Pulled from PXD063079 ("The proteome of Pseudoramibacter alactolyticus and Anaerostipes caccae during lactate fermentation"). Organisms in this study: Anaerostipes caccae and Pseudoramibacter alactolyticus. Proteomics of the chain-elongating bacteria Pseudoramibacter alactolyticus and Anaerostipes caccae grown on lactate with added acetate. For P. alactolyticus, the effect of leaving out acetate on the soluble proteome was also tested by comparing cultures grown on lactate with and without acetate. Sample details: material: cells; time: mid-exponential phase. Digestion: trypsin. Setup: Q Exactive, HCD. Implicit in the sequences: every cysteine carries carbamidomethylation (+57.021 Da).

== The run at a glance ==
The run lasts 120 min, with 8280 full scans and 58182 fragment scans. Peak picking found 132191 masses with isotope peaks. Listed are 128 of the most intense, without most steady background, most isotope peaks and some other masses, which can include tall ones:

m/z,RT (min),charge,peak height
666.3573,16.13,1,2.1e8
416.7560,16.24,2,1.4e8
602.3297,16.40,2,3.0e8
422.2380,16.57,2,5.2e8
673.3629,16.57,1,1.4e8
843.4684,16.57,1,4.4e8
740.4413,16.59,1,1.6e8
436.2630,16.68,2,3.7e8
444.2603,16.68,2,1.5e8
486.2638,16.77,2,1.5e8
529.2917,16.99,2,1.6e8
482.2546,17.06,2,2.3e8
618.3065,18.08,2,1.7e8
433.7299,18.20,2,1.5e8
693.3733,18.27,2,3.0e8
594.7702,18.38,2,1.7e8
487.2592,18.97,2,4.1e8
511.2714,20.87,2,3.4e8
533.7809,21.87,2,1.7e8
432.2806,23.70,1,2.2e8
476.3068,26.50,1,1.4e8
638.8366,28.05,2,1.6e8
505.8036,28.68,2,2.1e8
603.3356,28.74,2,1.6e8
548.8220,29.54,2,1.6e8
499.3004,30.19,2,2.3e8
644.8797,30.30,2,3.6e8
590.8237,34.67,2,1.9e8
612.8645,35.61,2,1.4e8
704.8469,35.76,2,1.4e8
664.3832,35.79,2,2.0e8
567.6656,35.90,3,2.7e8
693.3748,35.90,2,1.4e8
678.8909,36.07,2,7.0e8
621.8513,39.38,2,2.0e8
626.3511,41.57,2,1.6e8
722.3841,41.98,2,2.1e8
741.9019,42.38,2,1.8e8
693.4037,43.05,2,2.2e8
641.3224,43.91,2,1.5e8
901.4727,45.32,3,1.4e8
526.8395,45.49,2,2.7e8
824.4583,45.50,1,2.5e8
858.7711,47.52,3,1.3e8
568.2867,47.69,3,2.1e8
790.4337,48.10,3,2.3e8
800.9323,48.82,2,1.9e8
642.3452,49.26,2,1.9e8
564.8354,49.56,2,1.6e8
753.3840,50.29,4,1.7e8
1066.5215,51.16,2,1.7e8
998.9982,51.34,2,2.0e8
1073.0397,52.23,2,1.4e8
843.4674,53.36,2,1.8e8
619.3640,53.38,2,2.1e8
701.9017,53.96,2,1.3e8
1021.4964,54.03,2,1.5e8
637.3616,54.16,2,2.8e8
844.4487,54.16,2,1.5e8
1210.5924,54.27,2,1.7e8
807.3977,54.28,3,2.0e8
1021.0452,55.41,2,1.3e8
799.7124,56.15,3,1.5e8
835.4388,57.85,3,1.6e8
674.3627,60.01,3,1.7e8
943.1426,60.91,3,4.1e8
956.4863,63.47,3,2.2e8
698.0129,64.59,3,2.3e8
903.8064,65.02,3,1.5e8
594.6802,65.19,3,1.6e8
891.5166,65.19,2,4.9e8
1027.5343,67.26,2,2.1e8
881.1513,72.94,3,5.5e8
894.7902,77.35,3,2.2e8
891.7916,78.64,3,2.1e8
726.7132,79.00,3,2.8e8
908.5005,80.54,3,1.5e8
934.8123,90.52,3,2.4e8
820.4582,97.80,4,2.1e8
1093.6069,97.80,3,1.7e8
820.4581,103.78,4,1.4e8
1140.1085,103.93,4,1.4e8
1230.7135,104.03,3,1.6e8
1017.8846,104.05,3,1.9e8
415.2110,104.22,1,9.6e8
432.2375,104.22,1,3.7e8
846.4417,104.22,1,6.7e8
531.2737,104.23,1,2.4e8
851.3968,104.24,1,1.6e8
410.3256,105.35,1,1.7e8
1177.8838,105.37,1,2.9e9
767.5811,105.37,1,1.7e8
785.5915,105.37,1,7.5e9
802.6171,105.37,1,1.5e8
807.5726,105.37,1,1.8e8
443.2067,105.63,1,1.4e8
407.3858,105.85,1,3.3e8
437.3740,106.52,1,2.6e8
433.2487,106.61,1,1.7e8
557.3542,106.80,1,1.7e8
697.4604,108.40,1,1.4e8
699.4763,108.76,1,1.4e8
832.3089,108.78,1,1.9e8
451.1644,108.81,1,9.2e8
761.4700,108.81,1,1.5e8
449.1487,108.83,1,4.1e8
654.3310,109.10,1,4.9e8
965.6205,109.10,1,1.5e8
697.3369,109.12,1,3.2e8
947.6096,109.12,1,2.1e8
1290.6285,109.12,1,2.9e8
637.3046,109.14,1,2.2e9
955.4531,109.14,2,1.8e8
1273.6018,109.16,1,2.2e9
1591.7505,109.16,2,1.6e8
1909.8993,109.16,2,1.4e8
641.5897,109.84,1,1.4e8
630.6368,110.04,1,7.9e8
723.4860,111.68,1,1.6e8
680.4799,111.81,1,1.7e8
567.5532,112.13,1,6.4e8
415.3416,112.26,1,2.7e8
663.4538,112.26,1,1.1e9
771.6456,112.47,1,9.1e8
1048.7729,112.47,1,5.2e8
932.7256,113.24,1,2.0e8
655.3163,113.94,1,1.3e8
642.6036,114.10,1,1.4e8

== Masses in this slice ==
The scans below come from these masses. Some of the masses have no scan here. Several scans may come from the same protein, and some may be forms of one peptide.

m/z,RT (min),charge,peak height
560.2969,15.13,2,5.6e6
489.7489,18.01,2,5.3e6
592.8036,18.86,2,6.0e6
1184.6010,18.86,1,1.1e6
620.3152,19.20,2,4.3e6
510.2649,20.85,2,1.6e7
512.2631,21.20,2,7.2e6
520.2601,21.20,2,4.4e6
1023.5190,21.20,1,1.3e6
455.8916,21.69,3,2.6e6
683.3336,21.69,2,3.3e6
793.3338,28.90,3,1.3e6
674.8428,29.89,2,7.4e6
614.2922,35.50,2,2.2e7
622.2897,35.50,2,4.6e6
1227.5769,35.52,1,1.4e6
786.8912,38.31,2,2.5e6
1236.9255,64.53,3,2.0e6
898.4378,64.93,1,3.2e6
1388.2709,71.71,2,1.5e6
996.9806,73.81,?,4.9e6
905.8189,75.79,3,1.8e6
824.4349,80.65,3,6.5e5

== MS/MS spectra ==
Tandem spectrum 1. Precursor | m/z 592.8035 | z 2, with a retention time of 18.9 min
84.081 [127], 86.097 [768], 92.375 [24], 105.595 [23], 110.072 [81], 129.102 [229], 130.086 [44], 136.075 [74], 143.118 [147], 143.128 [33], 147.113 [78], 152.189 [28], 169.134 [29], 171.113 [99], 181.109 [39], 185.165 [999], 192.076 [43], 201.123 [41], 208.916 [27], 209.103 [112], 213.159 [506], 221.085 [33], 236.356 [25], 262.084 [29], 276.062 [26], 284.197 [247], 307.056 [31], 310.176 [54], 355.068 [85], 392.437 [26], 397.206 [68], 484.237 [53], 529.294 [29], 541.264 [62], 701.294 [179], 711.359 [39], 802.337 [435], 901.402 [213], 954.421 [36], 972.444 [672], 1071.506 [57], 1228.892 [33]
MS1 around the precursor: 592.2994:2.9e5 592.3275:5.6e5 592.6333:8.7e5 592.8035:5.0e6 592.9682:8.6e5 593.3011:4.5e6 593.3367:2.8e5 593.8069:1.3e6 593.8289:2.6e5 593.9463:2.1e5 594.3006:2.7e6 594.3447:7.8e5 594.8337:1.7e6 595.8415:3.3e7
Putative peptide: LVAVTCGSSYK
How sure: 0.99
Annotated peaks: 147.11 = y(1), 310.18 = y(2), 397.21 = y(3), 484.24 = y(4), 541.26 = y(5), 701.29 = y(6), 802.34 = y(7), 901.40 = y(8), 972.44 = y(9), 1071.51 = y(10), 213.16 = b(2), 284.20 = b(3), 129.10 = y(1)-H2O, 130.09 = y(1)-NH3, 954.42 = y(9)-H2O, 185.17 = a(2), 143.12 = internal VA-CO, 171.11 = internal VA, 201.12 = internal VT, 262.08 = internal TC, 84.08 = K-NH3 immonium, 86.10 = L/I immonium, 136.08 = Y immonium

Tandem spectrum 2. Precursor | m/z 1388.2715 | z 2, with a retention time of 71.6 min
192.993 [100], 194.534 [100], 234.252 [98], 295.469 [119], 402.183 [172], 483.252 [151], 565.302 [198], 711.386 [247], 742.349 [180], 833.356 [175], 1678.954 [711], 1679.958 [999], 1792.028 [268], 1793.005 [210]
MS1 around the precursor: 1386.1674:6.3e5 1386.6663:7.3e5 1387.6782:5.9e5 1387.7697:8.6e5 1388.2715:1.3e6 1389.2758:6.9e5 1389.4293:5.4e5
Putative peptide: LGTNPVCIQLPIGAEHGFVGIIDLIK as its M+1 isotope
How sure: 0.60
Close rivals: anything else (0.40)
Annotated peaks: 1678.95 = y(16), 1792.03 = y(17), 483.25 = b(5), 742.35 = b(7), 565.30 = b(6)-NH3, 402.18 = internal CIQ, 711.39 = internal PVCIQL, 1679.96 = y(16) 13C

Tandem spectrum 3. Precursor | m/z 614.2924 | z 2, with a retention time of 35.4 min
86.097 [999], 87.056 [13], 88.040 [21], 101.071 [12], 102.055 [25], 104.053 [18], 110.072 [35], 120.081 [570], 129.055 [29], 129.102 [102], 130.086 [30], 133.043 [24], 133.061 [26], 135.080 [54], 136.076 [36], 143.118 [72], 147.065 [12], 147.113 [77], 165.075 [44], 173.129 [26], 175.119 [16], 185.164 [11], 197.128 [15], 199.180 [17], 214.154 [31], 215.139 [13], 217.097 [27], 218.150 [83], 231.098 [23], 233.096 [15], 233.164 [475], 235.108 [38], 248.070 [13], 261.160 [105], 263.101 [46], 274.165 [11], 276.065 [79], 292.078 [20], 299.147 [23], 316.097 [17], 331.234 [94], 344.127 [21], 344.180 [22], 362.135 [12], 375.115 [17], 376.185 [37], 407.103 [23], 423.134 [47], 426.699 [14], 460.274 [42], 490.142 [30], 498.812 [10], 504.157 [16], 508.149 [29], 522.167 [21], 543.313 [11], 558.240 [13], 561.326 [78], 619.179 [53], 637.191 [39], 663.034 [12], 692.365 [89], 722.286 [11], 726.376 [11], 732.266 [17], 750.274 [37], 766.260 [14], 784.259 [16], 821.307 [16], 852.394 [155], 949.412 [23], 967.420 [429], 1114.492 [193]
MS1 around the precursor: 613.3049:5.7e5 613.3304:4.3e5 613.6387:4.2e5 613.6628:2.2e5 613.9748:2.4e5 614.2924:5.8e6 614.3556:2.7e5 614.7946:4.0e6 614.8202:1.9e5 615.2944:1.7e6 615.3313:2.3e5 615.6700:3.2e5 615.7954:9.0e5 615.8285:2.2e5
Putative peptide: IFDCMTELAK
How sure: 0.99
Annotated peaks: 147.11 = y(1), 218.15 = y(2), 331.23 = y(3), 460.27 = y(4), 561.33 = y(5), 692.37 = y(6), 852.39 = y(7), 426.70 = y(7)(2+), 967.42 = y(8), 1114.49 = y(9), 261.16 = b(2), 376.19 = b(3), 129.10 = y(1)-H2O, 130.09 = y(1)-NH3, 543.31 = y(5)-H2O, 949.41 = y(8)-H2O, 233.16 = a(2), 231.10 = internal TE, 233.10 = internal MT, 235.11 = internal FD-CO, 248.07 = internal DC-CO, 263.10 = internal FD, 276.07 = internal DC, 292.08 = internal CM, 344.13 = internal MTE-H2O, 344.18 = internal TEL, 362.14 = internal MTE, 407.10 = internal DCM, 423.13 = internal FDC, 508.15 = internal DCMT, 522.17 = internal CMTE, 86.10 = L/I immonium, 88.04 = D immonium, 102.06 = E immonium, 104.05 = M immonium, 120.08 = F immonium, 133.04 = C(cam) immonium

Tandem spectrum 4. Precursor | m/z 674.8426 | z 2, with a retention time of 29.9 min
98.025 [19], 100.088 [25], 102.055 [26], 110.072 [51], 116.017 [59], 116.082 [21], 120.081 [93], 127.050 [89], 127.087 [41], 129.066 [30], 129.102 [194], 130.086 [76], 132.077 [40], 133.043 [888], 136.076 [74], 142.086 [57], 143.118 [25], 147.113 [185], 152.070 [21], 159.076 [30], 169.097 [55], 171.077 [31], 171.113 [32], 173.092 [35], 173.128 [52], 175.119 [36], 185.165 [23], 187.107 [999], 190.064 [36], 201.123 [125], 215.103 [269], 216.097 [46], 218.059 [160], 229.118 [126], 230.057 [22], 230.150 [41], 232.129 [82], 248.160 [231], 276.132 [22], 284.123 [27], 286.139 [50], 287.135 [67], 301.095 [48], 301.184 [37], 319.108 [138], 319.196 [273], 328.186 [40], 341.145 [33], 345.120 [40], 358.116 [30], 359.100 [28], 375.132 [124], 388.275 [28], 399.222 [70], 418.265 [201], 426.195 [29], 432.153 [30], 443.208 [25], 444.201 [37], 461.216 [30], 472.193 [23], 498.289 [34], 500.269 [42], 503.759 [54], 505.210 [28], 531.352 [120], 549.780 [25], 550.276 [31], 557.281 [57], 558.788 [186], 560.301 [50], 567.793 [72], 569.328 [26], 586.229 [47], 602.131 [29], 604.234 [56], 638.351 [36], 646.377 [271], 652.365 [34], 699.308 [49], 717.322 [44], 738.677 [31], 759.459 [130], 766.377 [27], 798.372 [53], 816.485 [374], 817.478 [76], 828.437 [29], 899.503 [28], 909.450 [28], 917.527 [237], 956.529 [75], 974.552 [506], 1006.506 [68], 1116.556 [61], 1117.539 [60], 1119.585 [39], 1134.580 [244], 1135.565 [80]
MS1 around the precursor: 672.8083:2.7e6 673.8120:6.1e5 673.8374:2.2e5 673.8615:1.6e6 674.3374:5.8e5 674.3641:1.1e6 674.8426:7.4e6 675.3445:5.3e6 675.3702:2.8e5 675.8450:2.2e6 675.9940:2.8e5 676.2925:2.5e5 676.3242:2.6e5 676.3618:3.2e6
Putative peptide: DVCGTGIDIVATK
How sure: 0.99
Annotated peaks: 147.11 = y(1), 248.16 = y(2), 319.20 = y(3), 418.27 = y(4), 531.35 = y(5), 646.38 = y(6), 759.46 = y(7), 816.49 = y(8), 917.53 = y(9), 974.55 = y(10), 1134.58 = y(11), 567.79 = y(11)(2+), 215.10 = b(2), 375.13 = b(3), 432.15 = b(4), 129.10 = y(1)-H2O, 130.09 = y(1)-NH3, 230.15 = y(2)-H2O, 301.18 = y(3)-H2O, 956.53 = y(10)-H2O, 558.79 = y(11)-H2O(2+), 187.11 = a(2), 143.12 = internal GI-CO, 159.08 = internal GT, 171.11 = internal GI, 173.09 = internal AT, 190.06 = internal CG-CO, 201.12 = internal ID-CO, 216.10 = internal GTG, 218.06 = internal CG, 229.12 = internal ID, 286.14 = internal GID, 301.10 = internal CGT-H2O, 319.11 = internal CGT, 328.19 = internal DIV, 399.22 = internal GIDI, 133.04 = C(cam) immonium

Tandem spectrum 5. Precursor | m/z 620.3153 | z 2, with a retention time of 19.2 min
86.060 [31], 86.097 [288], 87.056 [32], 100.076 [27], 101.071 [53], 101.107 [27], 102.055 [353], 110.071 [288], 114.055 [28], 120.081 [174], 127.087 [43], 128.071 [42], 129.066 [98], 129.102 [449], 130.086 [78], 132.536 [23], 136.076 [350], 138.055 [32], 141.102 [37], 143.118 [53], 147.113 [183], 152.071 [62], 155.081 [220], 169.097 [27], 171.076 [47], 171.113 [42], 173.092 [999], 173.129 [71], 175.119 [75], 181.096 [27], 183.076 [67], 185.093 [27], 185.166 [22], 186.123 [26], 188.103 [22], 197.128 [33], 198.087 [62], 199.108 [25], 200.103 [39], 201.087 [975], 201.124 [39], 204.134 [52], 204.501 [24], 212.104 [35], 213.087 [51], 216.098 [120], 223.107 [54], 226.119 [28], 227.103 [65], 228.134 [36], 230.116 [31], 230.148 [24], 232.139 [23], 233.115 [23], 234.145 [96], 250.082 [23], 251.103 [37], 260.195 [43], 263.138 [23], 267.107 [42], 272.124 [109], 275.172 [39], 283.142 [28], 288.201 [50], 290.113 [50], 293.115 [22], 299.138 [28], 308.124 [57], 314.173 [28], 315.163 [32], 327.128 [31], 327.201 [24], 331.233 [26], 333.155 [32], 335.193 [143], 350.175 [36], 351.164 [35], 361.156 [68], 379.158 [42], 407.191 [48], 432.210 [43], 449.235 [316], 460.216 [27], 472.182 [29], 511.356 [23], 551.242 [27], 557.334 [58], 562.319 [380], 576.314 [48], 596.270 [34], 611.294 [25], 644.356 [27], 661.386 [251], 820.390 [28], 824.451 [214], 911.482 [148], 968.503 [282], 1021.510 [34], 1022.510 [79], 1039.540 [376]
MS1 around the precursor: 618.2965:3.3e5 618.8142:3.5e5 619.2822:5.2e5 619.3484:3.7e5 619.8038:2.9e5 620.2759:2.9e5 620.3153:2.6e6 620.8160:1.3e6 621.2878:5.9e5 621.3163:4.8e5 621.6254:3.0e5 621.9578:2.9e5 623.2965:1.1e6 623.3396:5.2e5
Putative peptide: AEAGSYVLNTSK
How sure: 0.99
Annotated peaks: 147.11 = y(1), 234.15 = y(2), 335.19 = y(3), 449.24 = y(4), 562.32 = y(5), 661.39 = y(6), 824.45 = y(7), 911.48 = y(8), 968.50 = y(9), 1039.54 = y(10), 201.09 = b(2), 272.12 = b(3), 129.10 = y(1)-H2O, 130.09 = y(1)-NH3, 432.21 = y(4)-NH3, 644.36 = y(6)-NH3, 1022.51 = y(10)-NH3, 183.08 = b(2)-H2O, 173.09 = a(2), 101.07 = internal AG-CO, 129.07 = internal AG, 188.10 = internal NT-CO, 198.09 = internal NT-H2O, 216.10 = internal NT, 223.11 = internal SY-CO, 228.13 = internal LN, 251.10 = internal SY, 263.14 = internal YV, 290.11 = internal GSY-H2O, 308.12 = internal GSY, 327.20 = internal VLN, 379.16 = internal AGSY, 407.19 = internal GSYV, 86.10 = L/I immonium, 87.06 = N immonium, 101.11 = K immonium, 102.06 = E immonium, 136.08 = Y immonium

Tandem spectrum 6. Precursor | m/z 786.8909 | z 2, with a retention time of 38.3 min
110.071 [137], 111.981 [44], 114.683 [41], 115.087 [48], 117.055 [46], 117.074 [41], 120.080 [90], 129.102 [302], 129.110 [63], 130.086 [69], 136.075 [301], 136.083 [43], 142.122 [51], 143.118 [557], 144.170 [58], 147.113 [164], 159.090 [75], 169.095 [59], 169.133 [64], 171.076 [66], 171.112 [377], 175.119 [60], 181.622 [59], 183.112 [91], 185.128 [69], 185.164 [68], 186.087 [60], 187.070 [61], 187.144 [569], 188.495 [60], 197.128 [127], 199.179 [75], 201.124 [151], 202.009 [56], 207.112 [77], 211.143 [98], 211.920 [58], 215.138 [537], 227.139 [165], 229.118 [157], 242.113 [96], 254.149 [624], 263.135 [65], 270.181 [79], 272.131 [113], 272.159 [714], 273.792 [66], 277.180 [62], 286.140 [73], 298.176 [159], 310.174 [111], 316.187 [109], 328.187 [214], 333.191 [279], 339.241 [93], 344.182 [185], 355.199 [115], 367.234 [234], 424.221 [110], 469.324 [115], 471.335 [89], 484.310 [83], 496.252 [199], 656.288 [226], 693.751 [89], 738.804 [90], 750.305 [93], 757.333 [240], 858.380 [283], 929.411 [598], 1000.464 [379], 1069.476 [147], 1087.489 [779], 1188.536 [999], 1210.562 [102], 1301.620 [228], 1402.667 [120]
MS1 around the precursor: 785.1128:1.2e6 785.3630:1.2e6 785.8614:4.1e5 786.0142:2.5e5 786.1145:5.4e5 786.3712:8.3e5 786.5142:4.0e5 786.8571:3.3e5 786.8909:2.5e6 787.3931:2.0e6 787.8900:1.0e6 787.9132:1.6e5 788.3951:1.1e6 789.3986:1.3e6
Putative peptide: GITITSAATTCYWK
How sure: 0.99
Annotated peaks: 147.11 = y(1), 333.19 = y(2), 496.25 = y(3), 656.29 = y(4), 757.33 = y(5), 858.38 = y(6), 929.41 = y(7), 1000.46 = y(8), 1087.49 = y(9), 1188.54 = y(10), 1301.62 = y(11), 1402.67 = y(12), 171.11 = b(2), 272.16 = b(3), 129.10 = y(1)-H2O, 130.09 = y(1)-NH3, 1069.48 = y(9)-H2O, 254.15 = b(3)-H2O, 367.23 = b(4)-H2O, 143.12 = a(2), 187.14 = internal IT-CO, 197.13 = internal IT-H2O, 215.14 = internal IT, 298.18 = internal TIT-H2O, 316.19 = internal TIT, 136.08 = Y immonium, 159.09 = W immonium

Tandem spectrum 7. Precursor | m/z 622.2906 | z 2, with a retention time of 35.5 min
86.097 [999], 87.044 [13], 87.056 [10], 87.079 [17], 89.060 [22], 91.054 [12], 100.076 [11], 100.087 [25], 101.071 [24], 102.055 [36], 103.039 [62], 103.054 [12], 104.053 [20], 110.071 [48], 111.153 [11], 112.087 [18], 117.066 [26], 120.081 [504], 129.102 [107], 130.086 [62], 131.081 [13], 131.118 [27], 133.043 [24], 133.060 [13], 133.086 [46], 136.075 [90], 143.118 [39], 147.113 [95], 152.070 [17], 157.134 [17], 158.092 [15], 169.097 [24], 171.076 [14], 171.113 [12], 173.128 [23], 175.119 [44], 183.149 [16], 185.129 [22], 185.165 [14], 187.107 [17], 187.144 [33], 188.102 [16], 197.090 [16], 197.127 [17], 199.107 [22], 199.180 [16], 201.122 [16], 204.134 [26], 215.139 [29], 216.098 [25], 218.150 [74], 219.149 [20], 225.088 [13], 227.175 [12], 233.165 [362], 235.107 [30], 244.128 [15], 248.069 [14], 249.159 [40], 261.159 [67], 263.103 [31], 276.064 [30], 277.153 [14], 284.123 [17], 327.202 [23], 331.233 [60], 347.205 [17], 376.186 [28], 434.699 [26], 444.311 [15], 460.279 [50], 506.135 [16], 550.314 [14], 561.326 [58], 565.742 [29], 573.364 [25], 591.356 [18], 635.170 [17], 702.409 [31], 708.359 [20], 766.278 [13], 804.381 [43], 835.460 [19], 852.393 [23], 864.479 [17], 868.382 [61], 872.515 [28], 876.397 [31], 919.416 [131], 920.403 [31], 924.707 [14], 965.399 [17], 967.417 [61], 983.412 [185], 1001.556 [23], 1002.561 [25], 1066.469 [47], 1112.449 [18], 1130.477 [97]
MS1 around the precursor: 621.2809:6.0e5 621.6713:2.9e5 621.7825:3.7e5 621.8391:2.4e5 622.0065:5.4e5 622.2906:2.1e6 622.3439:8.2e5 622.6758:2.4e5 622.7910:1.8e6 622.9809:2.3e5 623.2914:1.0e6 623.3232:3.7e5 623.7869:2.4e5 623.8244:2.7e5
Relative to scan 3, the neutral mass is about 16.00 Da heavier. The peaks in common include scan 3's b(2), b(3), y(1), y(2), y(3), y(4) and y(5). Shifted by that mass, divided by the ion's charge: that scan's y(6) to 708.36, y(7) to 868.38, y(7)(2+) to 434.70, y(8) to 983.41, y(9) to 1130.48.
Putative peptide: IFDCM[Oxidation]TELAK
How sure: 0.99
Annotated peaks: 147.11 = y(1), 218.15 = y(2), 331.23 = y(3), 460.28 = y(4), 561.33 = y(5), 708.36 = y(6), 868.38 = y(7), 434.70 = y(7)(2+), 983.41 = y(8), 1130.48 = y(9), 565.74 = y(9)(2+), 261.16 = b(2), 376.19 = b(3), 129.10 = y(1)-H2O, 130.09 = y(1)-NH3, 201.12 = y(2)-NH3, 919.42 = y(8)-CH4SO, 965.40 = y(8)-H2O, 766.28 = b(6)-H2O, 233.17 = a(2), 157.13 = internal LA-CO, 185.13 = internal LA, 235.11 = internal FD-CO, 248.07 = internal DC-CO, 263.10 = internal FD, 276.06 = internal DC, 86.10 = L/I immonium, 102.06 = E immonium, 104.05 = M immonium, 120.08 = F immonium, 133.04 = C(cam) immonium

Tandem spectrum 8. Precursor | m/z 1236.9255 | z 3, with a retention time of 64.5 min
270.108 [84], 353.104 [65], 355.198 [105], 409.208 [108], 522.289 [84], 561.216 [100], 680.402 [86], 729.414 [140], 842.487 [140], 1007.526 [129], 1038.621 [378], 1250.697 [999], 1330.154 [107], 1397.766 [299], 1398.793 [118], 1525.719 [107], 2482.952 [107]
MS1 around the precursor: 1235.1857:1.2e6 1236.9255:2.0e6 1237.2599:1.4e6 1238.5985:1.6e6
Putative peptide: DTATGDTLCDPDHPIILESMEFPDPVISVAVEPK
How sure: 0.60
Close rivals: anything else (0.40)
Annotated peaks: 729.41 = y(7), 842.49 = y(8), 1038.62 = y(10), 1250.70 = y(12), 1397.77 = y(13), 561.22 = b(6), 355.20 = y(3)-H2O, 270.11 = b(3)-H2O, 409.21 = internal PDPV, 522.29 = internal PDPVI

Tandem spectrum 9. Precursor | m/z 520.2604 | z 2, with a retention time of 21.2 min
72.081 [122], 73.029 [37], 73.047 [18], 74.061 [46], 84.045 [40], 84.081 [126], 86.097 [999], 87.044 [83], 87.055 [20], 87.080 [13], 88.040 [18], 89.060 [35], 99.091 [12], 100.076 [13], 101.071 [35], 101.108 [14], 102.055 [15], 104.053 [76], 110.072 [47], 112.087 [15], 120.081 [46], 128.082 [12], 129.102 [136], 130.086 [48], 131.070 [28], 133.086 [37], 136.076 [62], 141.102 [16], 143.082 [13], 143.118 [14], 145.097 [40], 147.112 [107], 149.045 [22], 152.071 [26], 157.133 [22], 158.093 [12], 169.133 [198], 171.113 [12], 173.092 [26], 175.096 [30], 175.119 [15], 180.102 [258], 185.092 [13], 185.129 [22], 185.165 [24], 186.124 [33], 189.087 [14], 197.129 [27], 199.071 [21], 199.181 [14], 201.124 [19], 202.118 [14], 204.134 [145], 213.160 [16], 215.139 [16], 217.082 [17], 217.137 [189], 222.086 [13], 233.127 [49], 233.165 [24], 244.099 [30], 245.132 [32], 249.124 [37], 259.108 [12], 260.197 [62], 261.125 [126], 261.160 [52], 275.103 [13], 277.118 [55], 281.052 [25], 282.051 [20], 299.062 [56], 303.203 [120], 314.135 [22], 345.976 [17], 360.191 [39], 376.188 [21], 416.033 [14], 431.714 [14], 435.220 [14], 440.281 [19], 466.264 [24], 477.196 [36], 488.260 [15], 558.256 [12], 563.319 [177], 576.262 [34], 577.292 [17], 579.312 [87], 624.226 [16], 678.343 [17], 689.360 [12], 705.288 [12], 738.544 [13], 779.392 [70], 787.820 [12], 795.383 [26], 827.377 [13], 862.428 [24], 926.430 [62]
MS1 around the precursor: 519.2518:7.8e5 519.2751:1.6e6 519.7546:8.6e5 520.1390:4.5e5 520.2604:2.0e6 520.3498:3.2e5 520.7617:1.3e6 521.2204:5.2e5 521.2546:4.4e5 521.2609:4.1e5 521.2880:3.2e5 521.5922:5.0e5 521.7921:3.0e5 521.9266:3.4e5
Putative peptide: IM[Oxidation]TDPYVGK
How sure: 0.99
Annotated peaks: 147.11 = y(1), 204.13 = y(2), 303.20 = y(3), 466.26 = y(4), 563.32 = y(5), 678.34 = y(6), 779.39 = y(7), 926.43 = y(8), 261.13 = b(2), 477.20 = b(4), 129.10 = y(1)-H2O, 130.09 = y(1)-NH3, 186.12 = y(2)-H2O, 862.43 = y(8)-CH4SO, 197.13 = b(2)-CH4SO, 488.26 = precursor-CH4SO(2+), 189.09 = internal TD-CO, 199.07 = internal TD-H2O, 217.08 = internal TD, 314.14 = internal TDP, 360.19 = internal PYV, 72.08 = V immonium, 74.06 = T immonium, 84.08 = K-NH3 immonium, 86.10 = L/I immonium, 88.04 = D immonium, 101.11 = K immonium, 104.05 = M immonium, 136.08 = Y immonium

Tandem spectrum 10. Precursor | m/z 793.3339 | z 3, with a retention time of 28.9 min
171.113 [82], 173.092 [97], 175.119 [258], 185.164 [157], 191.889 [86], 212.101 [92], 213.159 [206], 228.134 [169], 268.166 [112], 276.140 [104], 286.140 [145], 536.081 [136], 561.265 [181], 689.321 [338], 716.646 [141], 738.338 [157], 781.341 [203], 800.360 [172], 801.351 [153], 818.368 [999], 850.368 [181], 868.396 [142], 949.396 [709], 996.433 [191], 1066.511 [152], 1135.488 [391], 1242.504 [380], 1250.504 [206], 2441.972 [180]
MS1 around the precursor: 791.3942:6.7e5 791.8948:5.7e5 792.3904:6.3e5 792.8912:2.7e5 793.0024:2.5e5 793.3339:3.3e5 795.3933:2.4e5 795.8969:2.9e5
Putative peptide: IGETHDGASQMDWMEQEQER as its M+1 isotope
How sure: 0.99
Annotated peaks: 175.12 = y(1), 561.27 = y(4), 689.32 = y(5), 818.37 = y(6), 949.40 = y(7), 1135.49 = y(8), 1250.50 = y(9), 171.11 = b(2), 781.34 = b(8), 868.40 = b(9), 996.43 = b(10), 1242.50 = b(12), 800.36 = y(6)-H2O, 801.35 = y(6)-NH3, 850.37 = b(9)-H2O

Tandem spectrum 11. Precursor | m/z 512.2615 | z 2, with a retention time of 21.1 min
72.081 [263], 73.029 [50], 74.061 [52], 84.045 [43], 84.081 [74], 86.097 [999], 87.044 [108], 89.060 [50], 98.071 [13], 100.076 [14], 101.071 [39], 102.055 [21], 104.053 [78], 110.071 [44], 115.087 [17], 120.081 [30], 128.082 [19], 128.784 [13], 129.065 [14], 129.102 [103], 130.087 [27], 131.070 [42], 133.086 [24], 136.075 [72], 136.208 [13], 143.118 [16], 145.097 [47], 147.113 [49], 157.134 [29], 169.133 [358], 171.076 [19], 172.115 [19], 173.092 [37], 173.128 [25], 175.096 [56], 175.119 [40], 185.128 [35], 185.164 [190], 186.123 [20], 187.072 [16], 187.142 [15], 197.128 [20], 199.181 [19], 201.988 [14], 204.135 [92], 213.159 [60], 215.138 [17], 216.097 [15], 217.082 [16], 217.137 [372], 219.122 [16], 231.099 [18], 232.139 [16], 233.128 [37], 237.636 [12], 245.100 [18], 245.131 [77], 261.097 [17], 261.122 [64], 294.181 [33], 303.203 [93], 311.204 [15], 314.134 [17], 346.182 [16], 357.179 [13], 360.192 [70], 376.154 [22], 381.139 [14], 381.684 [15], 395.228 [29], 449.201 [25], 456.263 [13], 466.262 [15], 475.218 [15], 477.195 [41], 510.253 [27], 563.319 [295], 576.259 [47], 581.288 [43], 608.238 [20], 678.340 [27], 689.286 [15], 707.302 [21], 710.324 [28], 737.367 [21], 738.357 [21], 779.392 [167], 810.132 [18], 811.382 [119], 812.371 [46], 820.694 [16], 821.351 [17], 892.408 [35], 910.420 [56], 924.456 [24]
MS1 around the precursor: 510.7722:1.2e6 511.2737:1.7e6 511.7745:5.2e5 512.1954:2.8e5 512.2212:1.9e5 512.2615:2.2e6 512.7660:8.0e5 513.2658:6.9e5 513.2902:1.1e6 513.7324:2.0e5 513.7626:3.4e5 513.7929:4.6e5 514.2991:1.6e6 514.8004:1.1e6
Against scan 9, this peptide measures about 16.00 Da lighter. Recurring here: that scan's y(1), y(2), y(3), y(4), y(5), y(6) and y(7). Moved by the same mass: scan 9's b(2) to 245.13, y(8) to 910.42.
Putative peptide: IMTDPYVGK
How sure: 0.99
Annotated peaks: 147.11 = y(1), 204.14 = y(2), 303.20 = y(3), 466.26 = y(4), 563.32 = y(5), 678.34 = y(6), 779.39 = y(7), 910.42 = y(8), 245.13 = b(2), 346.18 = b(3), 129.10 = y(1)-H2O, 130.09 = y(1)-NH3, 186.12 = y(2)-H2O, 381.68 = y(7)-NH3(2+), 217.14 = a(2), 217.08 = internal TD, 233.13 = internal PY-CO, 261.12 = internal PY, 314.13 = internal TDP, 360.19 = internal PYV, 475.22 = internal DPYV, 477.20 = internal TDPY, 72.08 = V immonium, 74.06 = T immonium, 84.08 = K-NH3 immonium, 86.10 = L/I immonium, 104.05 = M immonium, 136.08 = Y immonium

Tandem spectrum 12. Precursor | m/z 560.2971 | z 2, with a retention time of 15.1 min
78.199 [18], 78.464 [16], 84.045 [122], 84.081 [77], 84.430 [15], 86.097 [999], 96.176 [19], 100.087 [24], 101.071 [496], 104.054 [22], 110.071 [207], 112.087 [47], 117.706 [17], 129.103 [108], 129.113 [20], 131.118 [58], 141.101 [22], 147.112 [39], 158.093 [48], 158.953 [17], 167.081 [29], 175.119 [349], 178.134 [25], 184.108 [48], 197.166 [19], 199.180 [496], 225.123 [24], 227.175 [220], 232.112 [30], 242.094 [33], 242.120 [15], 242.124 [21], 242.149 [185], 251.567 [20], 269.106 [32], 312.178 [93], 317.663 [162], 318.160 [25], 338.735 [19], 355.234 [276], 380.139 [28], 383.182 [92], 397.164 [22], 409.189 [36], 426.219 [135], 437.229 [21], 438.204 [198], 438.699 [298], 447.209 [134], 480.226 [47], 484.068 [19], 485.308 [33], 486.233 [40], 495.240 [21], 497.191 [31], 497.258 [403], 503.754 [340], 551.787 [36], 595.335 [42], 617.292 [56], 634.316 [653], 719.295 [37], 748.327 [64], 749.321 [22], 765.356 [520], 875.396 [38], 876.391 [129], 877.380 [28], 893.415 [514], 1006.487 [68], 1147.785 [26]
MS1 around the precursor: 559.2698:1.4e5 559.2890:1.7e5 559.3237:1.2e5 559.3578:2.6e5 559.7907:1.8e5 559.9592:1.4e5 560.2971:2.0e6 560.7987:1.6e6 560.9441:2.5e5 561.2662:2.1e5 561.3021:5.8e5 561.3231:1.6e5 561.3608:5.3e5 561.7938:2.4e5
Putative peptide: ILQMHANHR
How sure: 0.99
Annotated peaks: 175.12 = y(1), 312.18 = y(2), 426.22 = y(3), 497.26 = y(4), 634.32 = y(5), 317.66 = y(5)(2+), 765.36 = y(6), 383.18 = y(6)(2+), 893.42 = y(7), 447.21 = y(7)(2+), 503.75 = y(8)(2+), 227.18 = b(2), 355.23 = b(3), 158.09 = y(1)-NH3, 409.19 = y(3)-NH3, 480.23 = y(4)-NH3, 617.29 = y(5)-NH3, 748.33 = y(6)-NH3, 876.39 = y(7)-NH3, 438.70 = y(7)-NH3(2+), 495.24 = y(8)-NH3(2+), 199.18 = a(2), 551.79 = precursor-NH3(2+), 242.15 = internal LQ, 269.11 = internal MH, 397.16 = internal QMH, 84.05 = Q-NH3 immonium, 86.10 = L/I immonium, 101.07 = Q immonium, 104.05 = M immonium, 110.07 = H immonium, 112.09 = R-NH3 immonium, 129.11 = R immonium

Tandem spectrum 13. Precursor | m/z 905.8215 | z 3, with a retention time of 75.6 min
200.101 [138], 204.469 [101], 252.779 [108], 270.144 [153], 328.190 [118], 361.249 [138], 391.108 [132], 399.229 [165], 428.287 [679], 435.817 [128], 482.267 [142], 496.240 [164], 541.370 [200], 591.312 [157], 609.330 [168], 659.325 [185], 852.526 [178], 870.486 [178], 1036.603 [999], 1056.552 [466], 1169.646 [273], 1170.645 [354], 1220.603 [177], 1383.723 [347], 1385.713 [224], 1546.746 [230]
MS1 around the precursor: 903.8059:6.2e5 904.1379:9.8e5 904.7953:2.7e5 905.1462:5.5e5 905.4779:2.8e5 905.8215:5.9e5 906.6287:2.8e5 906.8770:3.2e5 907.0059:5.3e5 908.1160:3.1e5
Putative peptide: NKGVQMLVDAIVDYMPSPVDIPAIK as its M+2 isotope
How sure: 0.90
Annotated peaks: 428.29 = y(4), 541.37 = y(5), 852.53 = y(8), 1036.60 = y(10), 870.49 = b(8), 1056.55 = b(10), 1169.65 = b(11), 1383.72 = b(13), 496.24 = internal PSPVD, 1170.65 = b(11) 13C

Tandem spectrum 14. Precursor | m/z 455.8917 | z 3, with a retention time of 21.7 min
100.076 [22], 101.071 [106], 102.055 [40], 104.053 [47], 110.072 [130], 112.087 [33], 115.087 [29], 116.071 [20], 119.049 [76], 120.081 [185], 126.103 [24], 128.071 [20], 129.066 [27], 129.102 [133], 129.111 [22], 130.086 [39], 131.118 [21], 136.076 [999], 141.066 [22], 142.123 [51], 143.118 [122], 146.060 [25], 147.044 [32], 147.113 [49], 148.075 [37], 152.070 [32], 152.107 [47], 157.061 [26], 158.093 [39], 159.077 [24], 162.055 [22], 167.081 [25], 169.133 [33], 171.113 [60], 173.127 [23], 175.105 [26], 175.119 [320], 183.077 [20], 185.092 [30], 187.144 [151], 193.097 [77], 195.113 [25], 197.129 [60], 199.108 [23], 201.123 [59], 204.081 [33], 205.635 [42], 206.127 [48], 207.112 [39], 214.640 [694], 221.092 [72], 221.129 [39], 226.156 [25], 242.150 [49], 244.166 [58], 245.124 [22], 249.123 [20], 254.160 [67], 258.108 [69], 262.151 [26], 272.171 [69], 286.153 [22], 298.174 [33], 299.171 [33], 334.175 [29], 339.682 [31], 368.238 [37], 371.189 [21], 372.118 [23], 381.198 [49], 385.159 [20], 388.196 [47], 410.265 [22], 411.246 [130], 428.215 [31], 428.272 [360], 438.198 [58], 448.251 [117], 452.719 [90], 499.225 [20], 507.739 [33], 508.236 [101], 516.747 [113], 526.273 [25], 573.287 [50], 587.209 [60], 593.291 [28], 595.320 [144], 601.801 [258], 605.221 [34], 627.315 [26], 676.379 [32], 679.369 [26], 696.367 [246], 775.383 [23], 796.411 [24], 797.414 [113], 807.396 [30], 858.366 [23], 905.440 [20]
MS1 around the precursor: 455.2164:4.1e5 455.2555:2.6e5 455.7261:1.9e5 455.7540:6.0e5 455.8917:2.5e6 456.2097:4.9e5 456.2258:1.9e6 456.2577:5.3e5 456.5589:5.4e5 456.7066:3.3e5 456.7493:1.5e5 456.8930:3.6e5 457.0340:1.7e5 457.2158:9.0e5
Putative peptide: YGIQEMTDPRR
How sure: 0.99
Annotated peaks: 175.12 = y(1), 428.27 = y(3), 214.64 = y(3)(2+), 775.38 = y(6), 388.20 = y(6)(2+), 452.72 = y(7)(2+), 516.75 = y(8)(2+), 573.29 = y(9)(2+), 601.80 = y(10)(2+), 221.09 = b(2), 334.18 = b(3), 158.09 = y(1)-NH3, 410.27 = y(3)-H2O, 411.25 = y(3)-NH3, 206.13 = y(3)-NH3(2+), 526.27 = y(4)-NH3, 627.32 = y(5)-NH3, 507.74 = y(8)-H2O(2+), 508.24 = y(8)-NH3(2+), 593.29 = y(10)-NH3(2+), 193.10 = a(2), 143.12 = internal GI-CO, 171.11 = internal GI, 242.15 = internal IQ, 254.16 = internal PR, 258.11 = internal QE, 299.17 = internal GIQ, 371.19 = internal IQE, 428.22 = internal GIQE, 101.07 = Q immonium, 102.06 = E immonium, 104.05 = M immonium, 112.09 = R-NH3 immonium, 136.08 = Y immonium

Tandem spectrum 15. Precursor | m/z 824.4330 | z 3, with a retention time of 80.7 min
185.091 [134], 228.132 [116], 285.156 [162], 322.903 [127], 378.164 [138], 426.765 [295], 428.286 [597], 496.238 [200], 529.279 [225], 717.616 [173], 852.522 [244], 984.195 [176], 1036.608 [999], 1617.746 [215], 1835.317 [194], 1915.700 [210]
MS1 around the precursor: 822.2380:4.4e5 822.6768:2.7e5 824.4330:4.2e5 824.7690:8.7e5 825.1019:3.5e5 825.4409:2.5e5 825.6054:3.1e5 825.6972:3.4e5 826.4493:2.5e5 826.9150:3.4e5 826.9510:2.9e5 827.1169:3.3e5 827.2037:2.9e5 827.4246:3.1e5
Putative peptide: GVQMLVDAIVDYMPSPVDIPAIK
How sure: 0.60
Close rivals: anything else (0.40)
Annotated peaks: 428.29 = y(4), 852.52 = y(8), 426.77 = y(8)(2+), 1036.61 = y(10), 285.16 = b(3), 529.28 = b(5), 185.09 = internal PS, 228.13 = internal VQ, 378.16 = internal VDY, 496.24 = internal PSPVD

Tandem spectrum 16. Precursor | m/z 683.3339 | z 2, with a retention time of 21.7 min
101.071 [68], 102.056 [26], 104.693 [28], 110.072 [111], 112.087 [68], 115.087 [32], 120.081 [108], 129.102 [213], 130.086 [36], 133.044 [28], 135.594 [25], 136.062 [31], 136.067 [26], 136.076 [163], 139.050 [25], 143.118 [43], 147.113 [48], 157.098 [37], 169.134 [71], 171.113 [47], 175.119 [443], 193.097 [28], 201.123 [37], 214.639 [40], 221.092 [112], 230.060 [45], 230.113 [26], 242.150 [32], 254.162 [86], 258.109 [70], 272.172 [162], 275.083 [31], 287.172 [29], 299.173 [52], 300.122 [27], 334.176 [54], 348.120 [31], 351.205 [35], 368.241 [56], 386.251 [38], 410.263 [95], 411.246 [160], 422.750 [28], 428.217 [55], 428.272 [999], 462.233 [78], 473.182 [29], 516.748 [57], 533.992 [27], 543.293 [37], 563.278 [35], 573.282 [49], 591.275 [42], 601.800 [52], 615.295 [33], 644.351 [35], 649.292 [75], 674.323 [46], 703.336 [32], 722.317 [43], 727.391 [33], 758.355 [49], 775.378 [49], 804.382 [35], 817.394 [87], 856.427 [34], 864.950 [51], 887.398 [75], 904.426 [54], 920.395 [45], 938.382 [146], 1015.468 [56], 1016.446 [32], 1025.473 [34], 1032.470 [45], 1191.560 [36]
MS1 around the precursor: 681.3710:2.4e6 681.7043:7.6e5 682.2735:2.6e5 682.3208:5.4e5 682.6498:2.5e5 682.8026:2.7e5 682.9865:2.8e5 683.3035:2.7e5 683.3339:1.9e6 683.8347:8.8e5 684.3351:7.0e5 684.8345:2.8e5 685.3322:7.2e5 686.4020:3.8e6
The same neutral mass as scan 14, at another charge and at about the same time. The peaks in common include that scan's b(2), b(3), y(1), y(3), y(6), y(8)(2+), y(9)(2+) and y(10)(2+).
Putative peptide: YGIQEMTDPRR
How sure: 0.99
Annotated peaks: 175.12 = y(1), 428.27 = y(3), 543.29 = y(4), 644.35 = y(5), 775.38 = y(6), 904.43 = y(7), 516.75 = y(8)(2+), 573.28 = y(9)(2+), 601.80 = y(10)(2+), 221.09 = b(2), 334.18 = b(3), 462.23 = b(4), 591.28 = b(5), 722.32 = b(6), 938.38 = b(8), 1191.56 = b(10), 410.26 = y(3)-H2O, 411.25 = y(3)-NH3, 758.36 = y(6)-NH3, 887.40 = y(7)-NH3, 1015.47 = y(8)-NH3, 193.10 = a(2), 563.28 = a(5), 674.32 = precursor-H2O(2+), 143.12 = internal GI-CO, 171.11 = internal GI, 230.11 = internal QE-CO, 242.15 = internal IQ, 254.16 = internal PR, 258.11 = internal QE, 299.17 = internal GIQ, 348.12 = internal MTD, 101.07 = Q immonium, 102.06 = E immonium, 112.09 = R-NH3 immonium, 136.08 = Y immonium

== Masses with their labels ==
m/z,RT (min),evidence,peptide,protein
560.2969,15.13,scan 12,ILQMHANHR,fusA
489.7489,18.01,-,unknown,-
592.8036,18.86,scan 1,LVAVTCGSSYK,fusA
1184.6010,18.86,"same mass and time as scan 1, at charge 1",LVAVTCGSSYK,fusA
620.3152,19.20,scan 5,AEAGSYVLNTSK,fusA
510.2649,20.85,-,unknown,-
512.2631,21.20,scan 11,IMTDPYVGK,fusA
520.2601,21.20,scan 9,IM[Oxidation]TDPYVGK,fusA
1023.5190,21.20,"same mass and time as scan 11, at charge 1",IMTDPYVGK,fusA
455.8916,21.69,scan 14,YGIQEMTDPRR,4Fe-4S Mo/W bis-MGD-type domain-containing protein (E6MJW1)
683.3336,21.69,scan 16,YGIQEMTDPRR,4Fe-4S Mo/W bis-MGD-type domain-containing protein (E6MJW1)
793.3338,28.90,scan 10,IGETHDGASQMDWMEQEQER as its M+1 isotope,fusA
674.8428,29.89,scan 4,DVCGTGIDIVATK,4Fe-4S Mo/W bis-MGD-type domain-containing protein (E6MJW1)
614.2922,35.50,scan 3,IFDCMTELAK,4Fe-4S Mo/W bis-MGD-type domain-containing protein (E6MJW1)
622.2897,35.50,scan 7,IFDCM[Oxidation]TELAK,4Fe-4S Mo/W bis-MGD-type domain-containing protein (E6MJW1)
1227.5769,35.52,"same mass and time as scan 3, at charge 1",IFDCMTELAK,4Fe-4S Mo/W bis-MGD-type domain-containing protein (E6MJW1)
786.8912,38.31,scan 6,GITITSAATTCYWK,fusA
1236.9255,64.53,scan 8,DTATGDTLCDPDHPIILESMEFPDPVISVAVEPK (uncertain),"fusA, if the peptide is right"
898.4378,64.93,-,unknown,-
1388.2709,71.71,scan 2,LGTNPVCIQLPIGAEHGFVGIIDLIK as its M+1 isotope (uncertain),"fusA, if the peptide is right"
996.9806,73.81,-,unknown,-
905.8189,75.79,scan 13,NKGVQMLVDAIVDYMPSPVDIPAIK as its M+2 isotope,fusA
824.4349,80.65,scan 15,GVQMLVDAIVDYMPSPVDIPAIK (uncertain),"fusA, if the peptide is right"

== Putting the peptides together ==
- Scans 1, 5, 6, 9, 10, 11, 12 and 13: 7 peptides of Elongation factor G (fusA, E6MHN5). These scans cover residues 40-73, 253-288, 315-323, 334-345 and 354-362 of its 691 residues. Scans 2, 8 and 15 may belong here too.
- Scans 3, 4, 7, 14 and 16: 3 peptides of 4Fe-4S Mo/W bis-MGD-type domain-containing protein (HMP0721_2296, E6MJW1). These scans cover residues 38-48, 77-86 and 102-114 of its 119 residues.